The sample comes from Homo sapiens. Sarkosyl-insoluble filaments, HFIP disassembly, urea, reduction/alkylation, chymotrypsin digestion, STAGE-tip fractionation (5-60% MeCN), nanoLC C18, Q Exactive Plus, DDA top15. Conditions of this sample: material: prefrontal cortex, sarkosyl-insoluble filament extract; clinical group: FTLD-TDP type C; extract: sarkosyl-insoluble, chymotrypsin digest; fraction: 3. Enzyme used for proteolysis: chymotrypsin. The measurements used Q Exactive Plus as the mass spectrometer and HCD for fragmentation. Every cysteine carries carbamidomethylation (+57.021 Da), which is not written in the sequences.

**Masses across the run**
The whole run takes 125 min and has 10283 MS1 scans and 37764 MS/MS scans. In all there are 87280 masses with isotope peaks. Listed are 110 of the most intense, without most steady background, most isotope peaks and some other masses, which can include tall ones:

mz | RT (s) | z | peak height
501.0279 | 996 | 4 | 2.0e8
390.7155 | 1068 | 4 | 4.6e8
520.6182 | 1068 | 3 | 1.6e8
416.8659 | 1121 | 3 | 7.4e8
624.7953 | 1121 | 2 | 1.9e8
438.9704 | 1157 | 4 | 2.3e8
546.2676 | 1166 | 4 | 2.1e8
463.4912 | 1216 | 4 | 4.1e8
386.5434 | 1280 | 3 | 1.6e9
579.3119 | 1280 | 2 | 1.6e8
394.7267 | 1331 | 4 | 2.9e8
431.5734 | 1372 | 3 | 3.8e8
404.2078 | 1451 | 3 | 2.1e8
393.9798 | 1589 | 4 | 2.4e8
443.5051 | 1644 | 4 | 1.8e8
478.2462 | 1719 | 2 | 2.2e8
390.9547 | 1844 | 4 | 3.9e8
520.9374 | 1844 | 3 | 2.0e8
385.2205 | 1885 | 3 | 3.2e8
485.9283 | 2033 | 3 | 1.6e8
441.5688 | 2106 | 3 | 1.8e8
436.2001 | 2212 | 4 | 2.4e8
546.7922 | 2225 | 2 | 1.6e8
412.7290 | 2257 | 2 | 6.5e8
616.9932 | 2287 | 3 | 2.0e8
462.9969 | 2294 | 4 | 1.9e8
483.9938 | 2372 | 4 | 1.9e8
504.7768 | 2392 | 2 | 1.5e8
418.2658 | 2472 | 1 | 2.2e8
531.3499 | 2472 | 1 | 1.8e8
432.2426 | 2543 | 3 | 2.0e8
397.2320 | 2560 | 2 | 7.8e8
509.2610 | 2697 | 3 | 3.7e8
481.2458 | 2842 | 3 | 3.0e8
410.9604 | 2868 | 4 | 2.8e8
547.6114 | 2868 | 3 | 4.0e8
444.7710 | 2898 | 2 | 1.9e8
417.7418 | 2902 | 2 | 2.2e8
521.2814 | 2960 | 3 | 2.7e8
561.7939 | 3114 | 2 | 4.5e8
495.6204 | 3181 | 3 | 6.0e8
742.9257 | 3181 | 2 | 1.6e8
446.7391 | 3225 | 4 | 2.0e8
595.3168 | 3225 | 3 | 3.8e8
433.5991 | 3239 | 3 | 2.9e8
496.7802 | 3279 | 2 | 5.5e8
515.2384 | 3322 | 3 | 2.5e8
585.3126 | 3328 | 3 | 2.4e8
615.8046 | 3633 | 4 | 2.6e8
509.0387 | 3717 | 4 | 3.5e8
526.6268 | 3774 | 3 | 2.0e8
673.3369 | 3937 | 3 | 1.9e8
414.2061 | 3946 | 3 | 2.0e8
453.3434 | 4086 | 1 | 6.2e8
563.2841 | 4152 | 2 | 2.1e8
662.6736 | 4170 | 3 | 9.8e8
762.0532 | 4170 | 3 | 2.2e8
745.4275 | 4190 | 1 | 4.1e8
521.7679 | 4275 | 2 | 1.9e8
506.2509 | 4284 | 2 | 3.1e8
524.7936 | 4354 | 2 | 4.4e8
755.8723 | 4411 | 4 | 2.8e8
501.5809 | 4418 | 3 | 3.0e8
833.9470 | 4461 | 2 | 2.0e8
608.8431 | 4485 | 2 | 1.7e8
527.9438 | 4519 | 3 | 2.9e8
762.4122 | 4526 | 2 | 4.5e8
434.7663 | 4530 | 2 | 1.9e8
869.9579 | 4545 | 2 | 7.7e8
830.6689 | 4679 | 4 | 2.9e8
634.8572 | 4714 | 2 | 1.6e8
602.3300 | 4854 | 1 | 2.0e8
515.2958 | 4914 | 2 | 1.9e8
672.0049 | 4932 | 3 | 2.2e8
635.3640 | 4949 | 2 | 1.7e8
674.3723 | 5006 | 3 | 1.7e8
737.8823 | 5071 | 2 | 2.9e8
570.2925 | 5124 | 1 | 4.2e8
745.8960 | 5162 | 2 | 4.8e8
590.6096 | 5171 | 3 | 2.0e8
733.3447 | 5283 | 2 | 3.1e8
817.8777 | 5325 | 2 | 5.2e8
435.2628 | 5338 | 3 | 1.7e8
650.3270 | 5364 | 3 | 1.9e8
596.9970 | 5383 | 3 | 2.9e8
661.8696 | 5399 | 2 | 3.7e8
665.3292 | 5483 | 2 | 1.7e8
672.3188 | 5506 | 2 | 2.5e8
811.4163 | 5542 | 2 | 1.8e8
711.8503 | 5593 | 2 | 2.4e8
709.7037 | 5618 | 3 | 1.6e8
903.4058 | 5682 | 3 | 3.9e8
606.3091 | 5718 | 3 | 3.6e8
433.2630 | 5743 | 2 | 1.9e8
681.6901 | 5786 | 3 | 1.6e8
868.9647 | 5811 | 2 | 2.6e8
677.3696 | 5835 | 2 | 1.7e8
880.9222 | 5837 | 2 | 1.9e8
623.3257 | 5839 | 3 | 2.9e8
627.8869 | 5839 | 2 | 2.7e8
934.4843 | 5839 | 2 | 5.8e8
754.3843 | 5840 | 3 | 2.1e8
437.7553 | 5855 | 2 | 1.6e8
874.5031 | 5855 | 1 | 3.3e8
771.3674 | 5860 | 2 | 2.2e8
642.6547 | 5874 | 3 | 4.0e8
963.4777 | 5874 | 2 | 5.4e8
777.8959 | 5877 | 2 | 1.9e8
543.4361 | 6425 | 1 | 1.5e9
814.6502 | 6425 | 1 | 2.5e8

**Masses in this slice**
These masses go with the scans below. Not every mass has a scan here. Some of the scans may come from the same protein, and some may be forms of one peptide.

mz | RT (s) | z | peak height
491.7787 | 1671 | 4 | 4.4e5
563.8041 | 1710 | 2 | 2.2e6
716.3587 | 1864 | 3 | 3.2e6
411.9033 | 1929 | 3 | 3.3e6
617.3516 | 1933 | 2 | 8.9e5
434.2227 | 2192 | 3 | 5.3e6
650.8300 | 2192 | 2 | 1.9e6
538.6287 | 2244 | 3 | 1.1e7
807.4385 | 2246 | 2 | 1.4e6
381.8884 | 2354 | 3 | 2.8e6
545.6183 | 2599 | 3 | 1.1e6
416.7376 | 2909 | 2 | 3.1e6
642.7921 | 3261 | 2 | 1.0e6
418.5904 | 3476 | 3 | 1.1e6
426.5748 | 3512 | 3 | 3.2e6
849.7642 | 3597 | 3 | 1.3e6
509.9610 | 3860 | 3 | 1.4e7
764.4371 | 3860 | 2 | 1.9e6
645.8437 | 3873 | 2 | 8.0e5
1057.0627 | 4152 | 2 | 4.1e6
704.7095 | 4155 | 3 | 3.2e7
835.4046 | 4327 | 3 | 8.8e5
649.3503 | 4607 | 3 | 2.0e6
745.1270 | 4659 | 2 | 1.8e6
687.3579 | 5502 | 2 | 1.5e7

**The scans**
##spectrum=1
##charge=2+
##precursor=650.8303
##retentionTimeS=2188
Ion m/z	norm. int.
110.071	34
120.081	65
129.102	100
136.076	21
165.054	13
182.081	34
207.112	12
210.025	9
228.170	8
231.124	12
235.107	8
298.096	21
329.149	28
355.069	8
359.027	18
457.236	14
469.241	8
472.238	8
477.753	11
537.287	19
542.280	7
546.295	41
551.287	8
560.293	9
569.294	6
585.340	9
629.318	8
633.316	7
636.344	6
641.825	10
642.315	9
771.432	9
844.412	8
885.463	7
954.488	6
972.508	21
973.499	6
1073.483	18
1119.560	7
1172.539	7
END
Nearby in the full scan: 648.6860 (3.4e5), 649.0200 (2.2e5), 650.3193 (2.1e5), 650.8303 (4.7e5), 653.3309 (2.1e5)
Peptide matches:
1. KVNDKSVGGSFY (99%)
Source protein: Isoform 3 of Coronin-7 (CORO7, P57737-3) (or a close relative)
Ion assignments:
| m/z | ion |
|---|---|
| 182.081 | y1 |
| 329.149 | y2 |
| 844.412 | y8 |
| 1073.483 | y10 |
| 1172.539 | y11 |
| 228.170 | b2 |
| 457.236 | b4 |
| 585.340 | b5 |
| 771.432 | b7 |
| 885.463 | b9 |
| 972.508 | b10 |
| 1119.560 | b11 |
| 560.293 | b11^2 |
| 954.488 | b10-18 |
| 477.753 | b10-18^2 |
| 551.287 | b11-18^2 |
| 641.825 | precursor-18^2 |
| 642.315 | precursor-17^2 |
| 207.112 | internal SF-28 |
| 235.107 | internal SF |
| 120.081 | imm F |
| 136.076 | imm Y |

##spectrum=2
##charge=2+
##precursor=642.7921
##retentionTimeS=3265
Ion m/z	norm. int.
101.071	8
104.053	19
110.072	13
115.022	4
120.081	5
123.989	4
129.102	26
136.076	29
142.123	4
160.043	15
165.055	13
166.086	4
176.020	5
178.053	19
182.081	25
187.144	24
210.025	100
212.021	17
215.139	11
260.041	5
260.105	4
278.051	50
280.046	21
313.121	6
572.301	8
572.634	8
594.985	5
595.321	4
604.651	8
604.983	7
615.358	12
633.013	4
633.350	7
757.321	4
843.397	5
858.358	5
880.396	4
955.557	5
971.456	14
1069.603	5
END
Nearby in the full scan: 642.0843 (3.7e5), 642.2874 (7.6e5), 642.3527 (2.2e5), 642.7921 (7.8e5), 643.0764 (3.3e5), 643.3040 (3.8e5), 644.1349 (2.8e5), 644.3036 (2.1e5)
Peptide matches:
1. ITNFHTEQMY with an M+1 precursor (85%)
Source protein: Actin-related protein 2/3 complex subunit 4 (ARPC4, P59998)
Ion assignments:
| m/z | ion |
|---|---|
| 182.081 | y1 |
| 313.121 | y2 |
| 215.139 | b2 |
| 843.397 | b7 |
| 971.456 | b8 |
| 187.144 | a2 |
| 101.071 | imm Q |
| 104.053 | imm M |
| 110.072 | imm H |
| 120.081 | imm F |
| 136.076 | imm Y |

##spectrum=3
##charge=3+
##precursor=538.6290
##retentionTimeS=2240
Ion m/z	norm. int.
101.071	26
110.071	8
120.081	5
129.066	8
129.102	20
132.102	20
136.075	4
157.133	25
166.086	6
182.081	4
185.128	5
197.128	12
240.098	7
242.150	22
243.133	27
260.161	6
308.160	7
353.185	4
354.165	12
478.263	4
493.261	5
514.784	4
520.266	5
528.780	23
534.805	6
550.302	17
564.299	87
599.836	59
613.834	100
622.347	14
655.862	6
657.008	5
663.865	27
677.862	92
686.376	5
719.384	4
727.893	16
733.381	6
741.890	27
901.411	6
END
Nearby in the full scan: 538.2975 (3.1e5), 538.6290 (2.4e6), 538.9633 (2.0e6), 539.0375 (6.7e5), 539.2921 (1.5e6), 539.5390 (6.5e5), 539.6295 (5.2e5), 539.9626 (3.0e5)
Peptide matches:
1. TARDVTRGQAAVQQL (90%)
Source protein: Carbonyl reductase [NADPH] 1 (CBR1, P16152)
Ion assignments:
| m/z | ion |
|---|---|
| 132.102 | y1 |
| 260.161 | y2 |
| 493.261 | b9^2 |
| 528.780 | b10^2 |
| 564.299 | b11^2 |
| 613.834 | b12^2 |
| 677.862 | b13^2 |
| 741.890 | b14^2 |
| 242.150 | y2-18 |
| 243.133 | y2-17 |
| 520.266 | b10-17^2 |
| 733.381 | b14-17^2 |
| 101.071 | imm Q |

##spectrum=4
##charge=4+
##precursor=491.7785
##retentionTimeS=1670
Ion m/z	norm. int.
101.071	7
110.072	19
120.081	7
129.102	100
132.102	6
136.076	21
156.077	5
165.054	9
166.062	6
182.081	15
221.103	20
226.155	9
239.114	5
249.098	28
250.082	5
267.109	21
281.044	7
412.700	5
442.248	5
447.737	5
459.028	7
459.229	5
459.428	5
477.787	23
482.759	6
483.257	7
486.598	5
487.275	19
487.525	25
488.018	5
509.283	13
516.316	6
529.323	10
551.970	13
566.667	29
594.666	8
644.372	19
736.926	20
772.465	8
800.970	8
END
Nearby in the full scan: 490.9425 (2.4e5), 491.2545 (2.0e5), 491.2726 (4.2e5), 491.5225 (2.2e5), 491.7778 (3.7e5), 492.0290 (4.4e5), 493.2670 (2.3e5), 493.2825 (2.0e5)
Peptide matches:
1. EHPKSEAKSVVKQDRLL (99%)
Source protein: [Pyruvate dehydrogenase [acetyl-transferring]]-phosphatase 1, mitochondrial (PDP1, Q9P0J1)
Ion assignments:
| m/z | ion |
|---|---|
| 132.102 | y1 |
| 516.316 | y4 |
| 644.372 | y5 |
| 772.465 | y6 |
| 529.323 | y9^2 |
| 736.926 | y13^2 |
| 800.970 | y14^2 |
| 566.667 | y15^3 |
| 267.109 | b2 |
| 249.098 | b2-18 |
| 239.114 | a2 |
| 487.275 | precursor-18^4 |
| 487.525 | precursor-17^4 |
| 226.155 | internal PK |
| 101.071 | imm Q |
| 110.072 | imm H |

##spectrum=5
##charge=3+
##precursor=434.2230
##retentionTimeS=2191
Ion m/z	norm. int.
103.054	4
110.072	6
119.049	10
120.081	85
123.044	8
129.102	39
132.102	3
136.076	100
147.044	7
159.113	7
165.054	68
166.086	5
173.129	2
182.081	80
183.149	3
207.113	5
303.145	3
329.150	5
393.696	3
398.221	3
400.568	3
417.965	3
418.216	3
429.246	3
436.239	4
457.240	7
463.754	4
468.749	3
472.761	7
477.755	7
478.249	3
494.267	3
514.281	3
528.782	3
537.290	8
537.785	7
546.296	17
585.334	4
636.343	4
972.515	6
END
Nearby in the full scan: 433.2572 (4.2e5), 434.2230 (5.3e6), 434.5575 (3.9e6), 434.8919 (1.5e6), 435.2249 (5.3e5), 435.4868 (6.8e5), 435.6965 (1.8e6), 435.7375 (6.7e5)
Same neutral mass as scan 1, in a different charge state and at about the same time. Shared peaks include that scan's b4, b5, b10, y1 and y2.
Peptide matches:
1. KVNDKSVGGSFY (90%)
Source protein: Isoform 3 of Coronin-7 (CORO7, P57737-3) (or a close relative)
Ion assignments:
| m/z | ion |
|---|---|
| 182.081 | y1 |
| 329.150 | y2 |
| 457.240 | b4 |
| 585.334 | b5 |
| 972.515 | b10 |
| 477.755 | b10-18^2 |
| 478.249 | b10-17^2 |
| 429.246 | a4 |
| 120.081 | imm F |
| 136.076 | imm Y |

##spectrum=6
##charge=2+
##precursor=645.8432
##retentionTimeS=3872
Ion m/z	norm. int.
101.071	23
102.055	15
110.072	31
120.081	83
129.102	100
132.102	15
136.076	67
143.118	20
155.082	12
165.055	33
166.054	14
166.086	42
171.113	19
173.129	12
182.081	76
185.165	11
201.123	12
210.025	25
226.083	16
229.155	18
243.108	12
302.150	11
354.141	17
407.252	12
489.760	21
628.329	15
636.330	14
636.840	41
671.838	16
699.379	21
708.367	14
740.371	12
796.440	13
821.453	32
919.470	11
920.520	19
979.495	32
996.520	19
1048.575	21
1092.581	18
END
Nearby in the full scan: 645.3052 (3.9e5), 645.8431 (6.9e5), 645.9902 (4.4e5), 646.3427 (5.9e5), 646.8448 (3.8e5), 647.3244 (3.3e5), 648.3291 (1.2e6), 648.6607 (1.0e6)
Peptide matches:
1. QNQVLREAGLY (99%)
Source protein: N-alpha-acetyltransferase 15, NatA auxiliary subunit (NAA15, Q9BXJ9)
Ion assignments:
| m/z | ion |
|---|---|
| 182.081 | y1 |
| 708.367 | y6 |
| 821.453 | y7 |
| 920.520 | y8 |
| 1048.575 | y9 |
| 243.108 | b2 |
| 996.520 | b9 |
| 226.083 | b2-17 |
| 354.141 | b3-17 |
| 979.495 | b9-17 |
| 489.760 | b9-18^2 |
| 1092.581 | b10-17 |
| 101.071 | a1 |
| 636.840 | precursor-18^2 |
| 143.118 | internal GL-28 |
| 171.113 | internal GL |
| 102.055 | imm E |
| 136.076 | imm Y |

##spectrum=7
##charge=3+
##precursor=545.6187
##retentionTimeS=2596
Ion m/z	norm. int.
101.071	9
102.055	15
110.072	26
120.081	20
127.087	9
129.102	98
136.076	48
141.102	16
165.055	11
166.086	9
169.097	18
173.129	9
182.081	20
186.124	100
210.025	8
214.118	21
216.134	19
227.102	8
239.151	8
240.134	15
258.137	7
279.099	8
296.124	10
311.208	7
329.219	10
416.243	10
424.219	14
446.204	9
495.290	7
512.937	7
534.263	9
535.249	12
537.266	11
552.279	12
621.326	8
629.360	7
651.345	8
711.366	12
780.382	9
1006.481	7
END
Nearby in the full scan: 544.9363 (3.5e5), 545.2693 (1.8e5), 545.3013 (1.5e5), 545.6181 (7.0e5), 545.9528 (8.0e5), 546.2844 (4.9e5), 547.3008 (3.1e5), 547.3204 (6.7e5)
Peptide matches:
1. NVSKLSPEEVQKNY (99%)
Source protein: Isoform 3 of Coronin-7 (CORO7, P57737-3) (or a close relative)
Ion assignments:
| m/z | ion |
|---|---|
| 182.081 | y1 |
| 296.124 | y2 |
| 424.219 | y3 |
| 552.279 | y4 |
| 651.345 | y5 |
| 780.382 | y6 |
| 1006.481 | y8 |
| 711.366 | y12^2 |
| 214.118 | b2 |
| 629.360 | b6 |
| 279.099 | y2-17 |
| 534.263 | y4-18 |
| 535.249 | y4-17 |
| 186.124 | a2 |
| 216.134 | internal SK |
| 227.102 | internal PE |
| 311.208 | internal SKL-18 |
| 329.219 | internal SKL |
| 101.071 | imm Q |
| 102.055 | imm E |
| 136.076 | imm Y |

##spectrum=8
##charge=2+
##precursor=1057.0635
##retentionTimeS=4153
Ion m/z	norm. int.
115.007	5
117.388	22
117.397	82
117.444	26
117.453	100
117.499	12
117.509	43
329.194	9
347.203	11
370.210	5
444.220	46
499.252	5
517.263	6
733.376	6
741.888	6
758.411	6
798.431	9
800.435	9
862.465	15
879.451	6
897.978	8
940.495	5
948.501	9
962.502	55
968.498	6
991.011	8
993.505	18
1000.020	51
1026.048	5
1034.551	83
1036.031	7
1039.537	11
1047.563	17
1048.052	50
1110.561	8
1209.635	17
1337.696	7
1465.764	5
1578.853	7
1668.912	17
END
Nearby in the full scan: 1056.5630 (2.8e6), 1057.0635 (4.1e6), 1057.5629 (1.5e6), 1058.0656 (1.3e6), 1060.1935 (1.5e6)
Peptide matches:
1. TARDVTRGQAAVQQLQAEGL with an M+1 precursor (99%)
Source protein: Carbonyl reductase [NADPH] 1 (CBR1, P16152)
Ion assignments:
| m/z | ion |
|---|---|
| 517.263 | y5 |
| 758.411 | y7 |
| 1668.912 | y16 |
| 329.194 | b3 |
| 444.220 | b4 |
| 800.435 | b7 |
| 741.888 | b14^2 |
| 798.431 | b15^2 |
| 862.465 | b16^2 |
| 897.978 | b17^2 |
| 962.502 | b18^2 |
| 991.011 | b19^2 |
| 499.252 | y5-18 |
| 968.498 | b9-17 |
| 1039.537 | b10-17 |
| 1110.561 | b11-17 |
| 1209.635 | b12-17 |
| 1337.696 | b13-17 |
| 1465.764 | b14-17 |
| 733.376 | b14-17^2 |
| 1578.853 | b15-17 |
| 1047.563 | precursor-18^2 |
| 1048.052 | precursor-17^2 |
| 370.210 | internal QQL |

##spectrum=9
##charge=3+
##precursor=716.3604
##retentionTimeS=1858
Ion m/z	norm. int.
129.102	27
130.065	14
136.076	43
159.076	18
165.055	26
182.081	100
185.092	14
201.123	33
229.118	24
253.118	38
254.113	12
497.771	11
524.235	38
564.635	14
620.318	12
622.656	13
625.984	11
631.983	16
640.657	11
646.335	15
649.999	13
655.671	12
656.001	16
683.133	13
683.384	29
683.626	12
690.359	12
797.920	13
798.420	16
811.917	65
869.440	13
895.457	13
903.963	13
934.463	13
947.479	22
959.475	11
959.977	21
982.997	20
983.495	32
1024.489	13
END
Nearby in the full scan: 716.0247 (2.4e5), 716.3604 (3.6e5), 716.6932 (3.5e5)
Peptide matches:
1. VEDTKKGVHQKEGWPSSAY with an M+1 precursor (90%)
Source protein: Carbonyl reductase [NADPH] 1 (CBR1, P16152)
Ion assignments:
| m/z | ion |
|---|---|
| 182.081 | y1 |
| 253.118 | y2 |
| 524.235 | y5 |
| 959.475 | y17^2 |
| 229.118 | b2 |
| 497.771 | b9^2 |
| 690.359 | b12^2 |
| 811.917 | b14^2 |
| 903.963 | b16^2 |
| 947.479 | b17^2 |
| 982.997 | b18^2 |
| 895.457 | b16-17^2 |
| 201.123 | a2 |
| 159.076 | internal SA |
| 185.092 | internal PS |
| 136.076 | imm Y |
| 959.977 | y17^2+i |
| 983.495 | b18^2+i |

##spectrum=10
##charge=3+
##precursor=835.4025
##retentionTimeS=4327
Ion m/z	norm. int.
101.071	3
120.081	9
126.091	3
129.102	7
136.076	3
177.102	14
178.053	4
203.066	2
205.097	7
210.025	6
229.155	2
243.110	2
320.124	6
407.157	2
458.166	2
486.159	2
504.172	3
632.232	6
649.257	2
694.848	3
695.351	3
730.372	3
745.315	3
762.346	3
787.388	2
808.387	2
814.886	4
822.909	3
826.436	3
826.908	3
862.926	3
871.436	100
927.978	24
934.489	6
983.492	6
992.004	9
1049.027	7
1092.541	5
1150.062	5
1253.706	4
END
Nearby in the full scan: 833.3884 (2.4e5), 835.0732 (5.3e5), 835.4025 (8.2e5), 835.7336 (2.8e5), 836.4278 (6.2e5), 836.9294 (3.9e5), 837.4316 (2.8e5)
Peptide matches:
1. GFDSNQLPANAPIEDRRSAATCL with an M+1 precursor (99%)
Source protein: [Pyruvate dehydrogenase [acetyl-transferring]]-phosphatase 1, mitochondrial (PDP1, Q9P0J1)
Ion assignments:
| m/z | ion |
|---|---|
| 934.489 | y8 |
| 694.848 | y12^2 |
| 730.372 | y13^2 |
| 787.388 | y14^2 |
| 822.909 | y15^2 |
| 871.436 | y16^2 |
| 927.978 | y17^2 |
| 992.004 | y18^2 |
| 1049.027 | y19^2 |
| 1092.541 | y20^2 |
| 1150.062 | y21^2 |
| 205.097 | b2 |
| 320.124 | b3 |
| 407.157 | b4 |
| 649.257 | b6 |
| 762.346 | b7 |
| 862.926 | y16-17^2 |
| 983.492 | y18-17^2 |
| 504.172 | b5-17 |
| 632.232 | b6-17 |
| 745.315 | b7-17 |
| 177.102 | a2 |
| 203.066 | internal DS |
| 243.110 | internal NQ |
| 101.071 | imm Q |
| 120.081 | imm F |
| 695.351 | y12^2+i |

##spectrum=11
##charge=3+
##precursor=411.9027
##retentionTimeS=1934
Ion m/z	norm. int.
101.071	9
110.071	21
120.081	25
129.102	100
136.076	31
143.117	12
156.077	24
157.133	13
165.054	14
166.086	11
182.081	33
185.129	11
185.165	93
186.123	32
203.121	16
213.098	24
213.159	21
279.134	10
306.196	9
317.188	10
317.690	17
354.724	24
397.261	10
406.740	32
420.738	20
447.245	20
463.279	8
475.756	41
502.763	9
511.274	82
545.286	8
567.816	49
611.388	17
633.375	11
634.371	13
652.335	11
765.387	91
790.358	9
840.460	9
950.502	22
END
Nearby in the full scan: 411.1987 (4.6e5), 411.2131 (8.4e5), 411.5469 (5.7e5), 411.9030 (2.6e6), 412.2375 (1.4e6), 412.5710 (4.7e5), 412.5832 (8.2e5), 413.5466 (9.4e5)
Peptide matches:
1. VLAGKGERQLY (99%)
Source protein: Isoform 3 of Coronin-7 (CORO7, P57737-3) (or a close relative)
Ion assignments:
| m/z | ion |
|---|---|
| 182.081 | y1 |
| 765.387 | y6 |
| 447.245 | y7^2 |
| 950.502 | y8 |
| 475.756 | y8^2 |
| 511.274 | y9^2 |
| 567.816 | y10^2 |
| 213.159 | b2 |
| 502.763 | y9-17^2 |
| 185.165 | a2 |
| 157.133 | internal LA-28 |
| 185.129 | internal LA |
| 186.123 | internal GK |
| 101.071 | imm Q |
| 136.076 | imm Y |

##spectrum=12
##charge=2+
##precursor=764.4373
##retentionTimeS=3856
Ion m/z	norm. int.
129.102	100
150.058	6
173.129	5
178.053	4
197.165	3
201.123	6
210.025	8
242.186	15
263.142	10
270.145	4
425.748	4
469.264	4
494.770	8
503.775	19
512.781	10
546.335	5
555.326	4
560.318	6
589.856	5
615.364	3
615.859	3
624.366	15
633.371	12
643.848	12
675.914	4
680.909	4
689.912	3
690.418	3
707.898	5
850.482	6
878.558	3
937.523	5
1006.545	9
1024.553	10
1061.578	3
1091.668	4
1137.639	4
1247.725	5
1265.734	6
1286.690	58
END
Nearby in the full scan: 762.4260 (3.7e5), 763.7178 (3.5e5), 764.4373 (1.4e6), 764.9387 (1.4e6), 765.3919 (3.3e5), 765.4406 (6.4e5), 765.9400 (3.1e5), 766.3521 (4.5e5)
Peptide matches:
1. IKPQGRVVNVSSIM (99%)
Source protein: Carbonyl reductase [NADPH] 1 (CBR1, P16152)
Ion assignments:
| m/z | ion |
|---|---|
| 150.058 | y1 |
| 263.142 | y2 |
| 1061.578 | y10 |
| 1286.690 | y12 |
| 643.848 | y12^2 |
| 707.898 | y13^2 |
| 242.186 | b2 |
| 878.558 | b8 |
| 1091.668 | b10 |
| 546.335 | b10^2 |
| 589.856 | b11^2 |
| 1265.734 | b12 |
| 633.371 | b12^2 |
| 689.912 | b13^2 |
| 1247.725 | b12-18 |
| 624.366 | b12-18^2 |
| 680.909 | b13-18^2 |
| 173.129 | internal SI-28 |
| 201.123 | internal SI |
| 690.418 | b13^2+i |

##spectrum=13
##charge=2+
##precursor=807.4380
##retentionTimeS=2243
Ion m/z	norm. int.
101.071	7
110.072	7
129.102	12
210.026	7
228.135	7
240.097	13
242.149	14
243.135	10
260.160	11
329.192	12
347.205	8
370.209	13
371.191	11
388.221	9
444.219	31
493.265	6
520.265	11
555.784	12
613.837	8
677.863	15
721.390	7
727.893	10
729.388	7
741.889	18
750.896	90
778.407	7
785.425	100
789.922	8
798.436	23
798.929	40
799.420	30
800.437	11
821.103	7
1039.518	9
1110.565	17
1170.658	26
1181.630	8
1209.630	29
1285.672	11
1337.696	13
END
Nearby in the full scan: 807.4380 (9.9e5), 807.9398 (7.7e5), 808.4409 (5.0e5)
The same neutral mass as scan 3, in a different charge state and at about the same time. Shared peaks include scan 3's b9^2, b12^2, b13^2, b14^2 and y2.
Peptide matches:
1. TARDVTRGQAAVQQL (99%)
Source protein: Carbonyl reductase [NADPH] 1 (CBR1, P16152)
Ion assignments:
| m/z | ion |
|---|---|
| 260.160 | y2 |
| 388.221 | y3 |
| 1170.658 | y11 |
| 1285.672 | y12 |
| 721.390 | y13^2 |
| 329.192 | b3 |
| 444.219 | b4 |
| 800.437 | b7 |
| 493.265 | b9^2 |
| 613.837 | b12^2 |
| 677.863 | b13^2 |
| 741.889 | b14^2 |
| 242.149 | y2-18 |
| 243.135 | y2-17 |
| 370.209 | y3-18 |
| 371.191 | y3-17 |
| 1039.518 | b10-17 |
| 520.265 | b10-17^2 |
| 1110.565 | b11-17 |
| 555.784 | b11-17^2 |
| 1209.630 | b12-17 |
| 1337.696 | b13-17 |
| 798.436 | precursor-18^2 |
| 798.929 | precursor-17^2 |
| 228.135 | internal VQ |
| 101.071 | imm Q |

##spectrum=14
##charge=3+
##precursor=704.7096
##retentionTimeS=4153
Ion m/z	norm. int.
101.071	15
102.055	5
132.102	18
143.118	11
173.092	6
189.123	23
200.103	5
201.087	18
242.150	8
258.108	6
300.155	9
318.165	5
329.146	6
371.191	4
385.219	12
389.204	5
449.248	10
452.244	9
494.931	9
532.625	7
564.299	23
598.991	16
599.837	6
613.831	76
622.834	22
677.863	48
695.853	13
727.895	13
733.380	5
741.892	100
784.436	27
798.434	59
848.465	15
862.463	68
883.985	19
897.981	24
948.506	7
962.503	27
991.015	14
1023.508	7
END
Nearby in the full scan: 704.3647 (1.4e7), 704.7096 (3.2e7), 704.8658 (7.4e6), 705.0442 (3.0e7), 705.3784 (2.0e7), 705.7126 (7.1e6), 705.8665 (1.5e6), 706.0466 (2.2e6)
Relative to scan 3, this peptide measures about 498.24 Da heavier. Recurring here: that scan's b11^2, b12^2, b13^2, b14^2 and y1.
Peptide matches:
1. TARDVTRGQAAVQQLQAEGL (98%)
Source protein: Carbonyl reductase [NADPH] 1 (CBR1, P16152)
Ion assignments:
| m/z | ion |
|---|---|
| 132.102 | y1 |
| 189.123 | y2 |
| 318.165 | y3 |
| 389.204 | y4 |
| 173.092 | b2 |
| 564.299 | b11^2 |
| 613.831 | b12^2 |
| 677.863 | b13^2 |
| 741.892 | b14^2 |
| 798.434 | b15^2 |
| 862.463 | b16^2 |
| 897.981 | b17^2 |
| 962.503 | b18^2 |
| 991.015 | b19^2 |
| 300.155 | y3-18 |
| 371.191 | y4-18 |
| 733.380 | b14-17^2 |
| 200.103 | internal QA |
| 201.087 | internal AE |
| 242.150 | internal QL |
| 258.108 | internal AEG |
| 329.146 | internal QAE |
| 101.071 | imm Q |
| 102.055 | imm E |

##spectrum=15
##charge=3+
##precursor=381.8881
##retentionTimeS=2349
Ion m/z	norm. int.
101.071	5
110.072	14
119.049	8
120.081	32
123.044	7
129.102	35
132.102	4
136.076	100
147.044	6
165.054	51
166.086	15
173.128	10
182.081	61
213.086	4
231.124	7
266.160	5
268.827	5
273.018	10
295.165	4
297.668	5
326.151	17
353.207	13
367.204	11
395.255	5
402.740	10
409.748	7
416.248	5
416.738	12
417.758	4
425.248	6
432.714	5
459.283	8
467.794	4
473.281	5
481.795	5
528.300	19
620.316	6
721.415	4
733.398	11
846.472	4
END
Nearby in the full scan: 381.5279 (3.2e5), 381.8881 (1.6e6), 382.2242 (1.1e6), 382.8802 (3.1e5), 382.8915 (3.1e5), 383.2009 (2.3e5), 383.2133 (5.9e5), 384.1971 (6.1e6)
Peptide matches:
1. KHDKLVQLY (90%)
Source protein: Tyrosine-protein kinase Fyn (FYN, P06241)
Ion assignments:
| m/z | ion |
|---|---|
| 182.081 | y1 |
| 295.165 | y2 |
| 266.160 | b2 |
| 425.248 | b7^2 |
| 481.795 | b8^2 |
| 416.248 | b7-18^2 |
| 416.738 | b7-17^2 |
| 473.281 | b8-17^2 |
| 101.071 | imm Q |
| 110.072 | imm H |
| 136.076 | imm Y |

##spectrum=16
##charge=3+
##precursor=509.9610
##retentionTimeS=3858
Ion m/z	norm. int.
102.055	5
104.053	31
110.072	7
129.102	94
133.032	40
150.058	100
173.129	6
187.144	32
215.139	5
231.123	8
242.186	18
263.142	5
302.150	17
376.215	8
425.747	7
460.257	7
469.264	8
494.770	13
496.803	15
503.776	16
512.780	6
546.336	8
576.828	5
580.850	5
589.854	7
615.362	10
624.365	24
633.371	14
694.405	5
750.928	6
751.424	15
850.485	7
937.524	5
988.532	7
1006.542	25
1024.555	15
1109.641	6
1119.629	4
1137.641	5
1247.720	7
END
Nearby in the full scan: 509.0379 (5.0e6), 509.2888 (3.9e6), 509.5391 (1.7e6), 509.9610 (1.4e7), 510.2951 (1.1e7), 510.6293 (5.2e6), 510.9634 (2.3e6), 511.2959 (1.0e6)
Same neutral mass as scan 12, in a different charge state and at about the same time. The peaks in common include that scan's b2, b10^2, b11^2, b12^2, y1 and y2.
Peptide matches:
1. IKPQGRVVNVSSIM (90%)
Source protein: Carbonyl reductase [NADPH] 1 (CBR1, P16152)
Ion assignments:
| m/z | ion |
|---|---|
| 150.058 | y1 |
| 263.142 | y2 |
| 242.186 | b2 |
| 496.803 | b9^2 |
| 546.336 | b10^2 |
| 589.854 | b11^2 |
| 633.371 | b12^2 |
| 580.850 | b11-18^2 |
| 1247.720 | b12-18 |
| 624.365 | b12-18^2 |
| 104.053 | imm M |

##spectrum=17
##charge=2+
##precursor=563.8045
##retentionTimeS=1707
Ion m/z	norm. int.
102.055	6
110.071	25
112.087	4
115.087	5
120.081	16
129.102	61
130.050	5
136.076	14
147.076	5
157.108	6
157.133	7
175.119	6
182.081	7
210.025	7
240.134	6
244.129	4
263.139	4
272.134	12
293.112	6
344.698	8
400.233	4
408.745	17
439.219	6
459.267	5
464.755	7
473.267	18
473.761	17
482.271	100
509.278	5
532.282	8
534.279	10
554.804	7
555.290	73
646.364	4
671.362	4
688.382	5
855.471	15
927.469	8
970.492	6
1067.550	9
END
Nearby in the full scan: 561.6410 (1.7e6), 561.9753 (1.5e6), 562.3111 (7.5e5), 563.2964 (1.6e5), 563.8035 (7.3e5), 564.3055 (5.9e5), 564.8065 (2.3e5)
Peptide matches:
1. RDFLRKEY (99%)
Source protein: Carbonyl reductase [NADPH] 1 (CBR1, P16152) (or a close relative)
Ion assignments:
| m/z | ion |
|---|---|
| 182.081 | y1 |
| 439.219 | y3 |
| 855.471 | y6 |
| 970.492 | y7 |
| 272.134 | b2 |
| 532.282 | b4 |
| 688.382 | b5 |
| 344.698 | b5^2 |
| 408.745 | b6^2 |
| 473.267 | b7^2 |
| 293.112 | y2-18 |
| 671.362 | b5-17 |
| 400.233 | b6-17^2 |
| 464.755 | b7-17^2 |
| 554.804 | precursor-18^2 |
| 555.290 | precursor-17^2 |
| 102.055 | imm E |
| 112.087 | imm R-17 |
| 120.081 | imm F |
| 136.076 | imm Y |

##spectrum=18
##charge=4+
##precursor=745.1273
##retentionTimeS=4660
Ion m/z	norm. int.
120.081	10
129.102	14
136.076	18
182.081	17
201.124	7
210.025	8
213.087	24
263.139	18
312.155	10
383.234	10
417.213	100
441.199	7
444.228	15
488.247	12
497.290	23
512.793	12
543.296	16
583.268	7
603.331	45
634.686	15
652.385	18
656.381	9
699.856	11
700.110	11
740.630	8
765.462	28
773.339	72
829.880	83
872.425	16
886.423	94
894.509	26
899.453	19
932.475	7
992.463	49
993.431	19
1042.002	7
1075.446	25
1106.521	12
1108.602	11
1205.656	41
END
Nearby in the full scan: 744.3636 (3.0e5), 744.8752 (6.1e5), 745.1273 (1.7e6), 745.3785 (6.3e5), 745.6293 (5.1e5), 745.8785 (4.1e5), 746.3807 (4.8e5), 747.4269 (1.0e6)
Peptide matches: no confident match

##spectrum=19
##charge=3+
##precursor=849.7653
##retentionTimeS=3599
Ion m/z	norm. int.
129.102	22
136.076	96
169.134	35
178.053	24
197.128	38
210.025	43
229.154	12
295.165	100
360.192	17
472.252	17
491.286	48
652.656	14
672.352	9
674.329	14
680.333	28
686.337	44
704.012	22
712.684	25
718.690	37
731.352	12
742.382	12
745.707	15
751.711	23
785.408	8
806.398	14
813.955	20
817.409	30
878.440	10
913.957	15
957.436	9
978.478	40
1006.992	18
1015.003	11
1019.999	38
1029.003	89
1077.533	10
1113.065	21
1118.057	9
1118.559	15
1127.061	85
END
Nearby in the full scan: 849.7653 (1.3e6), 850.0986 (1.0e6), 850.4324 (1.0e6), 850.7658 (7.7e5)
Peptide matches:
1. VRTDMAGPKATKSPEEGAETPVYL (90%)
Source protein: Carbonyl reductase [NADPH] 1 (CBR1, P16152)
Ion assignments:
| m/z | ion |
|---|---|
| 295.165 | y2 |
| 491.286 | y4 |
| 978.478 | y9 |
| 472.252 | b4 |
| 674.329 | b6 |
| 731.352 | b7 |
| 672.352 | b13^2 |
| 785.408 | b15^2 |
| 878.440 | b17^2 |
| 913.957 | b18^2 |
| 1029.003 | b20^2 |
| 1077.533 | b21^2 |
| 1127.061 | b22^2 |
| 1019.999 | b20-18^2 |
| 1118.057 | b22-18^2 |
| 1118.559 | b22-17^2 |
| 169.134 | internal PV-28 |
| 197.128 | internal PV |
| 360.192 | internal PVY |
| 136.076 | imm Y |

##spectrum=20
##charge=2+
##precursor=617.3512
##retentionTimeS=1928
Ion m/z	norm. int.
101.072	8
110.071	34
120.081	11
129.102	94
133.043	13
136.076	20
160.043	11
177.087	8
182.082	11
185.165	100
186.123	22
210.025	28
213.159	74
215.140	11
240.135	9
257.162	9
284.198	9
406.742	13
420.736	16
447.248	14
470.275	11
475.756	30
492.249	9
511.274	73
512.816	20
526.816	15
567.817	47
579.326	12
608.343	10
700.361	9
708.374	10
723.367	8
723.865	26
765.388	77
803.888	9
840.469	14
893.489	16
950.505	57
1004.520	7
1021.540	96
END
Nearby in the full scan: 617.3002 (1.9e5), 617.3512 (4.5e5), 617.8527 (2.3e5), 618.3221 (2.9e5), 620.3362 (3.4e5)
Same neutral mass as scan 11, in a different charge state and at about the same time. Shared peaks include that scan's b2, y1, y6, y7^2, y8, y8^2, y9^2 and y10^2.
Peptide matches:
1. VLAGKGERQLY (99%)
Source protein: Isoform 3 of Coronin-7 (CORO7, P57737-3) (or a close relative)
Ion assignments:
| m/z | ion |
|---|---|
| 182.082 | y1 |
| 579.326 | y4 |
| 708.374 | y5 |
| 765.388 | y6 |
| 893.489 | y7 |
| 447.248 | y7^2 |
| 950.505 | y8 |
| 475.756 | y8^2 |
| 1021.540 | y9 |
| 511.274 | y9^2 |
| 567.817 | y10^2 |
| 213.159 | b2 |
| 284.198 | b3 |
| 470.275 | b9^2 |
| 526.816 | b10^2 |
| 1004.520 | y9-17 |
| 185.165 | a2 |
| 608.343 | precursor-18^2 |
| 186.123 | internal GK |
| 257.162 | internal AGK |
| 101.072 | imm Q |
| 136.076 | imm Y |

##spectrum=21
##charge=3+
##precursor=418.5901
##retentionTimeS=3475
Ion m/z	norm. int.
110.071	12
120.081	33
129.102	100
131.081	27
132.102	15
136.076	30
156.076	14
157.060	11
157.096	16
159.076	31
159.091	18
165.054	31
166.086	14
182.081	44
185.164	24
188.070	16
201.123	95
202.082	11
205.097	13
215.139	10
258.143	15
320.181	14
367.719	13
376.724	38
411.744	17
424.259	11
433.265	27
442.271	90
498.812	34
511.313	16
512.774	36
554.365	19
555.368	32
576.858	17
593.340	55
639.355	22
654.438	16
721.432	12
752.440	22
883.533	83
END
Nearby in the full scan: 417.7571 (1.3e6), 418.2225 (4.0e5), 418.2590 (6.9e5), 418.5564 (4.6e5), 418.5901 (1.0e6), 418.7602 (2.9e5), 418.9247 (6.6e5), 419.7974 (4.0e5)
Peptide matches:
1. TGVLPERQKLL (99%)
Source protein: Ubiquitin-like domain-containing CTD phosphatase 1 (UBLCP1, Q8WVY7)
Ion assignments:
| m/z | ion |
|---|---|
| 132.102 | y1 |
| 883.533 | y7 |
| 442.271 | y7^2 |
| 498.812 | y8^2 |
| 576.858 | y10^2 |
| 159.076 | b2 |
| 258.143 | b3 |
| 433.265 | y7-18^2 |
| 131.081 | a2 |
| 639.355 | internal PERQK |
| 752.440 | internal PERQKL |

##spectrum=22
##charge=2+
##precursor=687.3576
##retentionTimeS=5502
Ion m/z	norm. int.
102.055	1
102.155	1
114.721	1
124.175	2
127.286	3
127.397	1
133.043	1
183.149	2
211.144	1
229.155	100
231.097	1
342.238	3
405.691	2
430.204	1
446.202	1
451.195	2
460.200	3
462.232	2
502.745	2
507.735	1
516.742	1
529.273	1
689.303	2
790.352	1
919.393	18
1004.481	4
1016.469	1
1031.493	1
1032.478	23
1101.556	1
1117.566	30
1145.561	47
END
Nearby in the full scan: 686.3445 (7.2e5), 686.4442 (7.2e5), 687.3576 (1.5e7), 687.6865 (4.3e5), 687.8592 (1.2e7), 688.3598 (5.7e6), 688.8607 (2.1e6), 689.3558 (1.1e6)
Peptide matches:
1. GTRDVCTELLPL (99%)
Source protein: Carbonyl reductase [NADPH] 1 (CBR1, P16152)
Ion assignments:
| m/z | ion |
|---|---|
| 229.155 | y2 |
| 342.238 | y3 |
| 430.204 | b4 |
| 529.273 | b5 |
| 689.303 | b6 |
| 790.352 | b7 |
| 919.393 | b8 |
| 460.200 | b8^2 |
| 1032.478 | b9 |
| 516.742 | b9^2 |
| 1145.561 | b10 |
| 211.144 | y2-18 |
| 451.195 | b8-18^2 |
| 507.735 | b9-18^2 |
| 1004.481 | a9 |
| 1117.566 | a10 |
| 231.097 | internal TE |
| 102.055 | imm E |
| 133.043 | imm C(cam) |

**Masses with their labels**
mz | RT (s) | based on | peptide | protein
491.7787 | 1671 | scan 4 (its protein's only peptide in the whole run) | EHPKSEAKSVVKQDRLL | PDP1 (rests on one peptide)
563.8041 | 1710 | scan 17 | RDFLRKEY | CBR1 (or a close relative)
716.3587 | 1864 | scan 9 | VEDTKKGVHQKEGWPSSAY with an M+1 precursor | CBR1
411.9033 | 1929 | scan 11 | VLAGKGERQLY | CORO7 (or a close relative)
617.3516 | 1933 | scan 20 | VLAGKGERQLY | CORO7 (or a close relative)
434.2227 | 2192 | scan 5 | KVNDKSVGGSFY | CORO7 (or a close relative)
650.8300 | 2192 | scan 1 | KVNDKSVGGSFY | CORO7 (or a close relative)
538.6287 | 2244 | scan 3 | TARDVTRGQAAVQQL | CBR1
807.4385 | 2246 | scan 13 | TARDVTRGQAAVQQL | CBR1
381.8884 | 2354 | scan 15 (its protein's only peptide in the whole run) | KHDKLVQLY | FYN (rests on one peptide)
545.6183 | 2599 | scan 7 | NVSKLSPEEVQKNY | CORO7 (or a close relative)
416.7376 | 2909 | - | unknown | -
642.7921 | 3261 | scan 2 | ITNFHTEQMY with an M+1 precursor | ARPC4
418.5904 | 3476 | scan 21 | TGVLPERQKLL | UBLCP1
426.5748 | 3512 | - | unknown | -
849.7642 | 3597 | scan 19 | VRTDMAGPKATKSPEEGAETPVYL | CBR1
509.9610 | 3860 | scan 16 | IKPQGRVVNVSSIM | CBR1
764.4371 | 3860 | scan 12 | IKPQGRVVNVSSIM | CBR1
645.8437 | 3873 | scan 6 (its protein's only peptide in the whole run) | QNQVLREAGLY | NAA15 (rests on one peptide)
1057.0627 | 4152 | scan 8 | TARDVTRGQAAVQQLQAEGL with an M+1 precursor | CBR1
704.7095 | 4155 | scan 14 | TARDVTRGQAAVQQLQAEGL | CBR1
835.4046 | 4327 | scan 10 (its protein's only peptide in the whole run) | GFDSNQLPANAPIEDRRSAATCL with an M+1 precursor | PDP1 (rests on one peptide)
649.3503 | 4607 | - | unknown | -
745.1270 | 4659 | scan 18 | unknown | -
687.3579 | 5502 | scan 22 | GTRDVCTELLPL | CBR1

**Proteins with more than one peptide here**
- Scans 1, 5, 7, 11 and 20: 3 peptides of Isoform 3 of Coronin-7 (CORO7, P57737-3). These scans cover residues 276-286, 987-1000 and 1005-1016 of its 1048 residues. Each could also come from a close relative.
- Scans 3, 8, 9, 12, 13, 14, 16, 17, 19 and 22: 7 peptides of Carbonyl reductase [NADPH] 1 (CBR1, P16152). These scans cover residues 36-55, 74-81, 117-142, 176-194 and 231-254 of its 277 residues. 1 of the peptides could also come from a close relative.
- Scans 4 and 10: 2 peptides of [Pyruvate dehydrogenase [acetyl-transferring]]-phosphatase 1, mitochondrial (PDP1, Q9P0J1). These scans cover residues 111-133 and 328-344 of its 537 residues.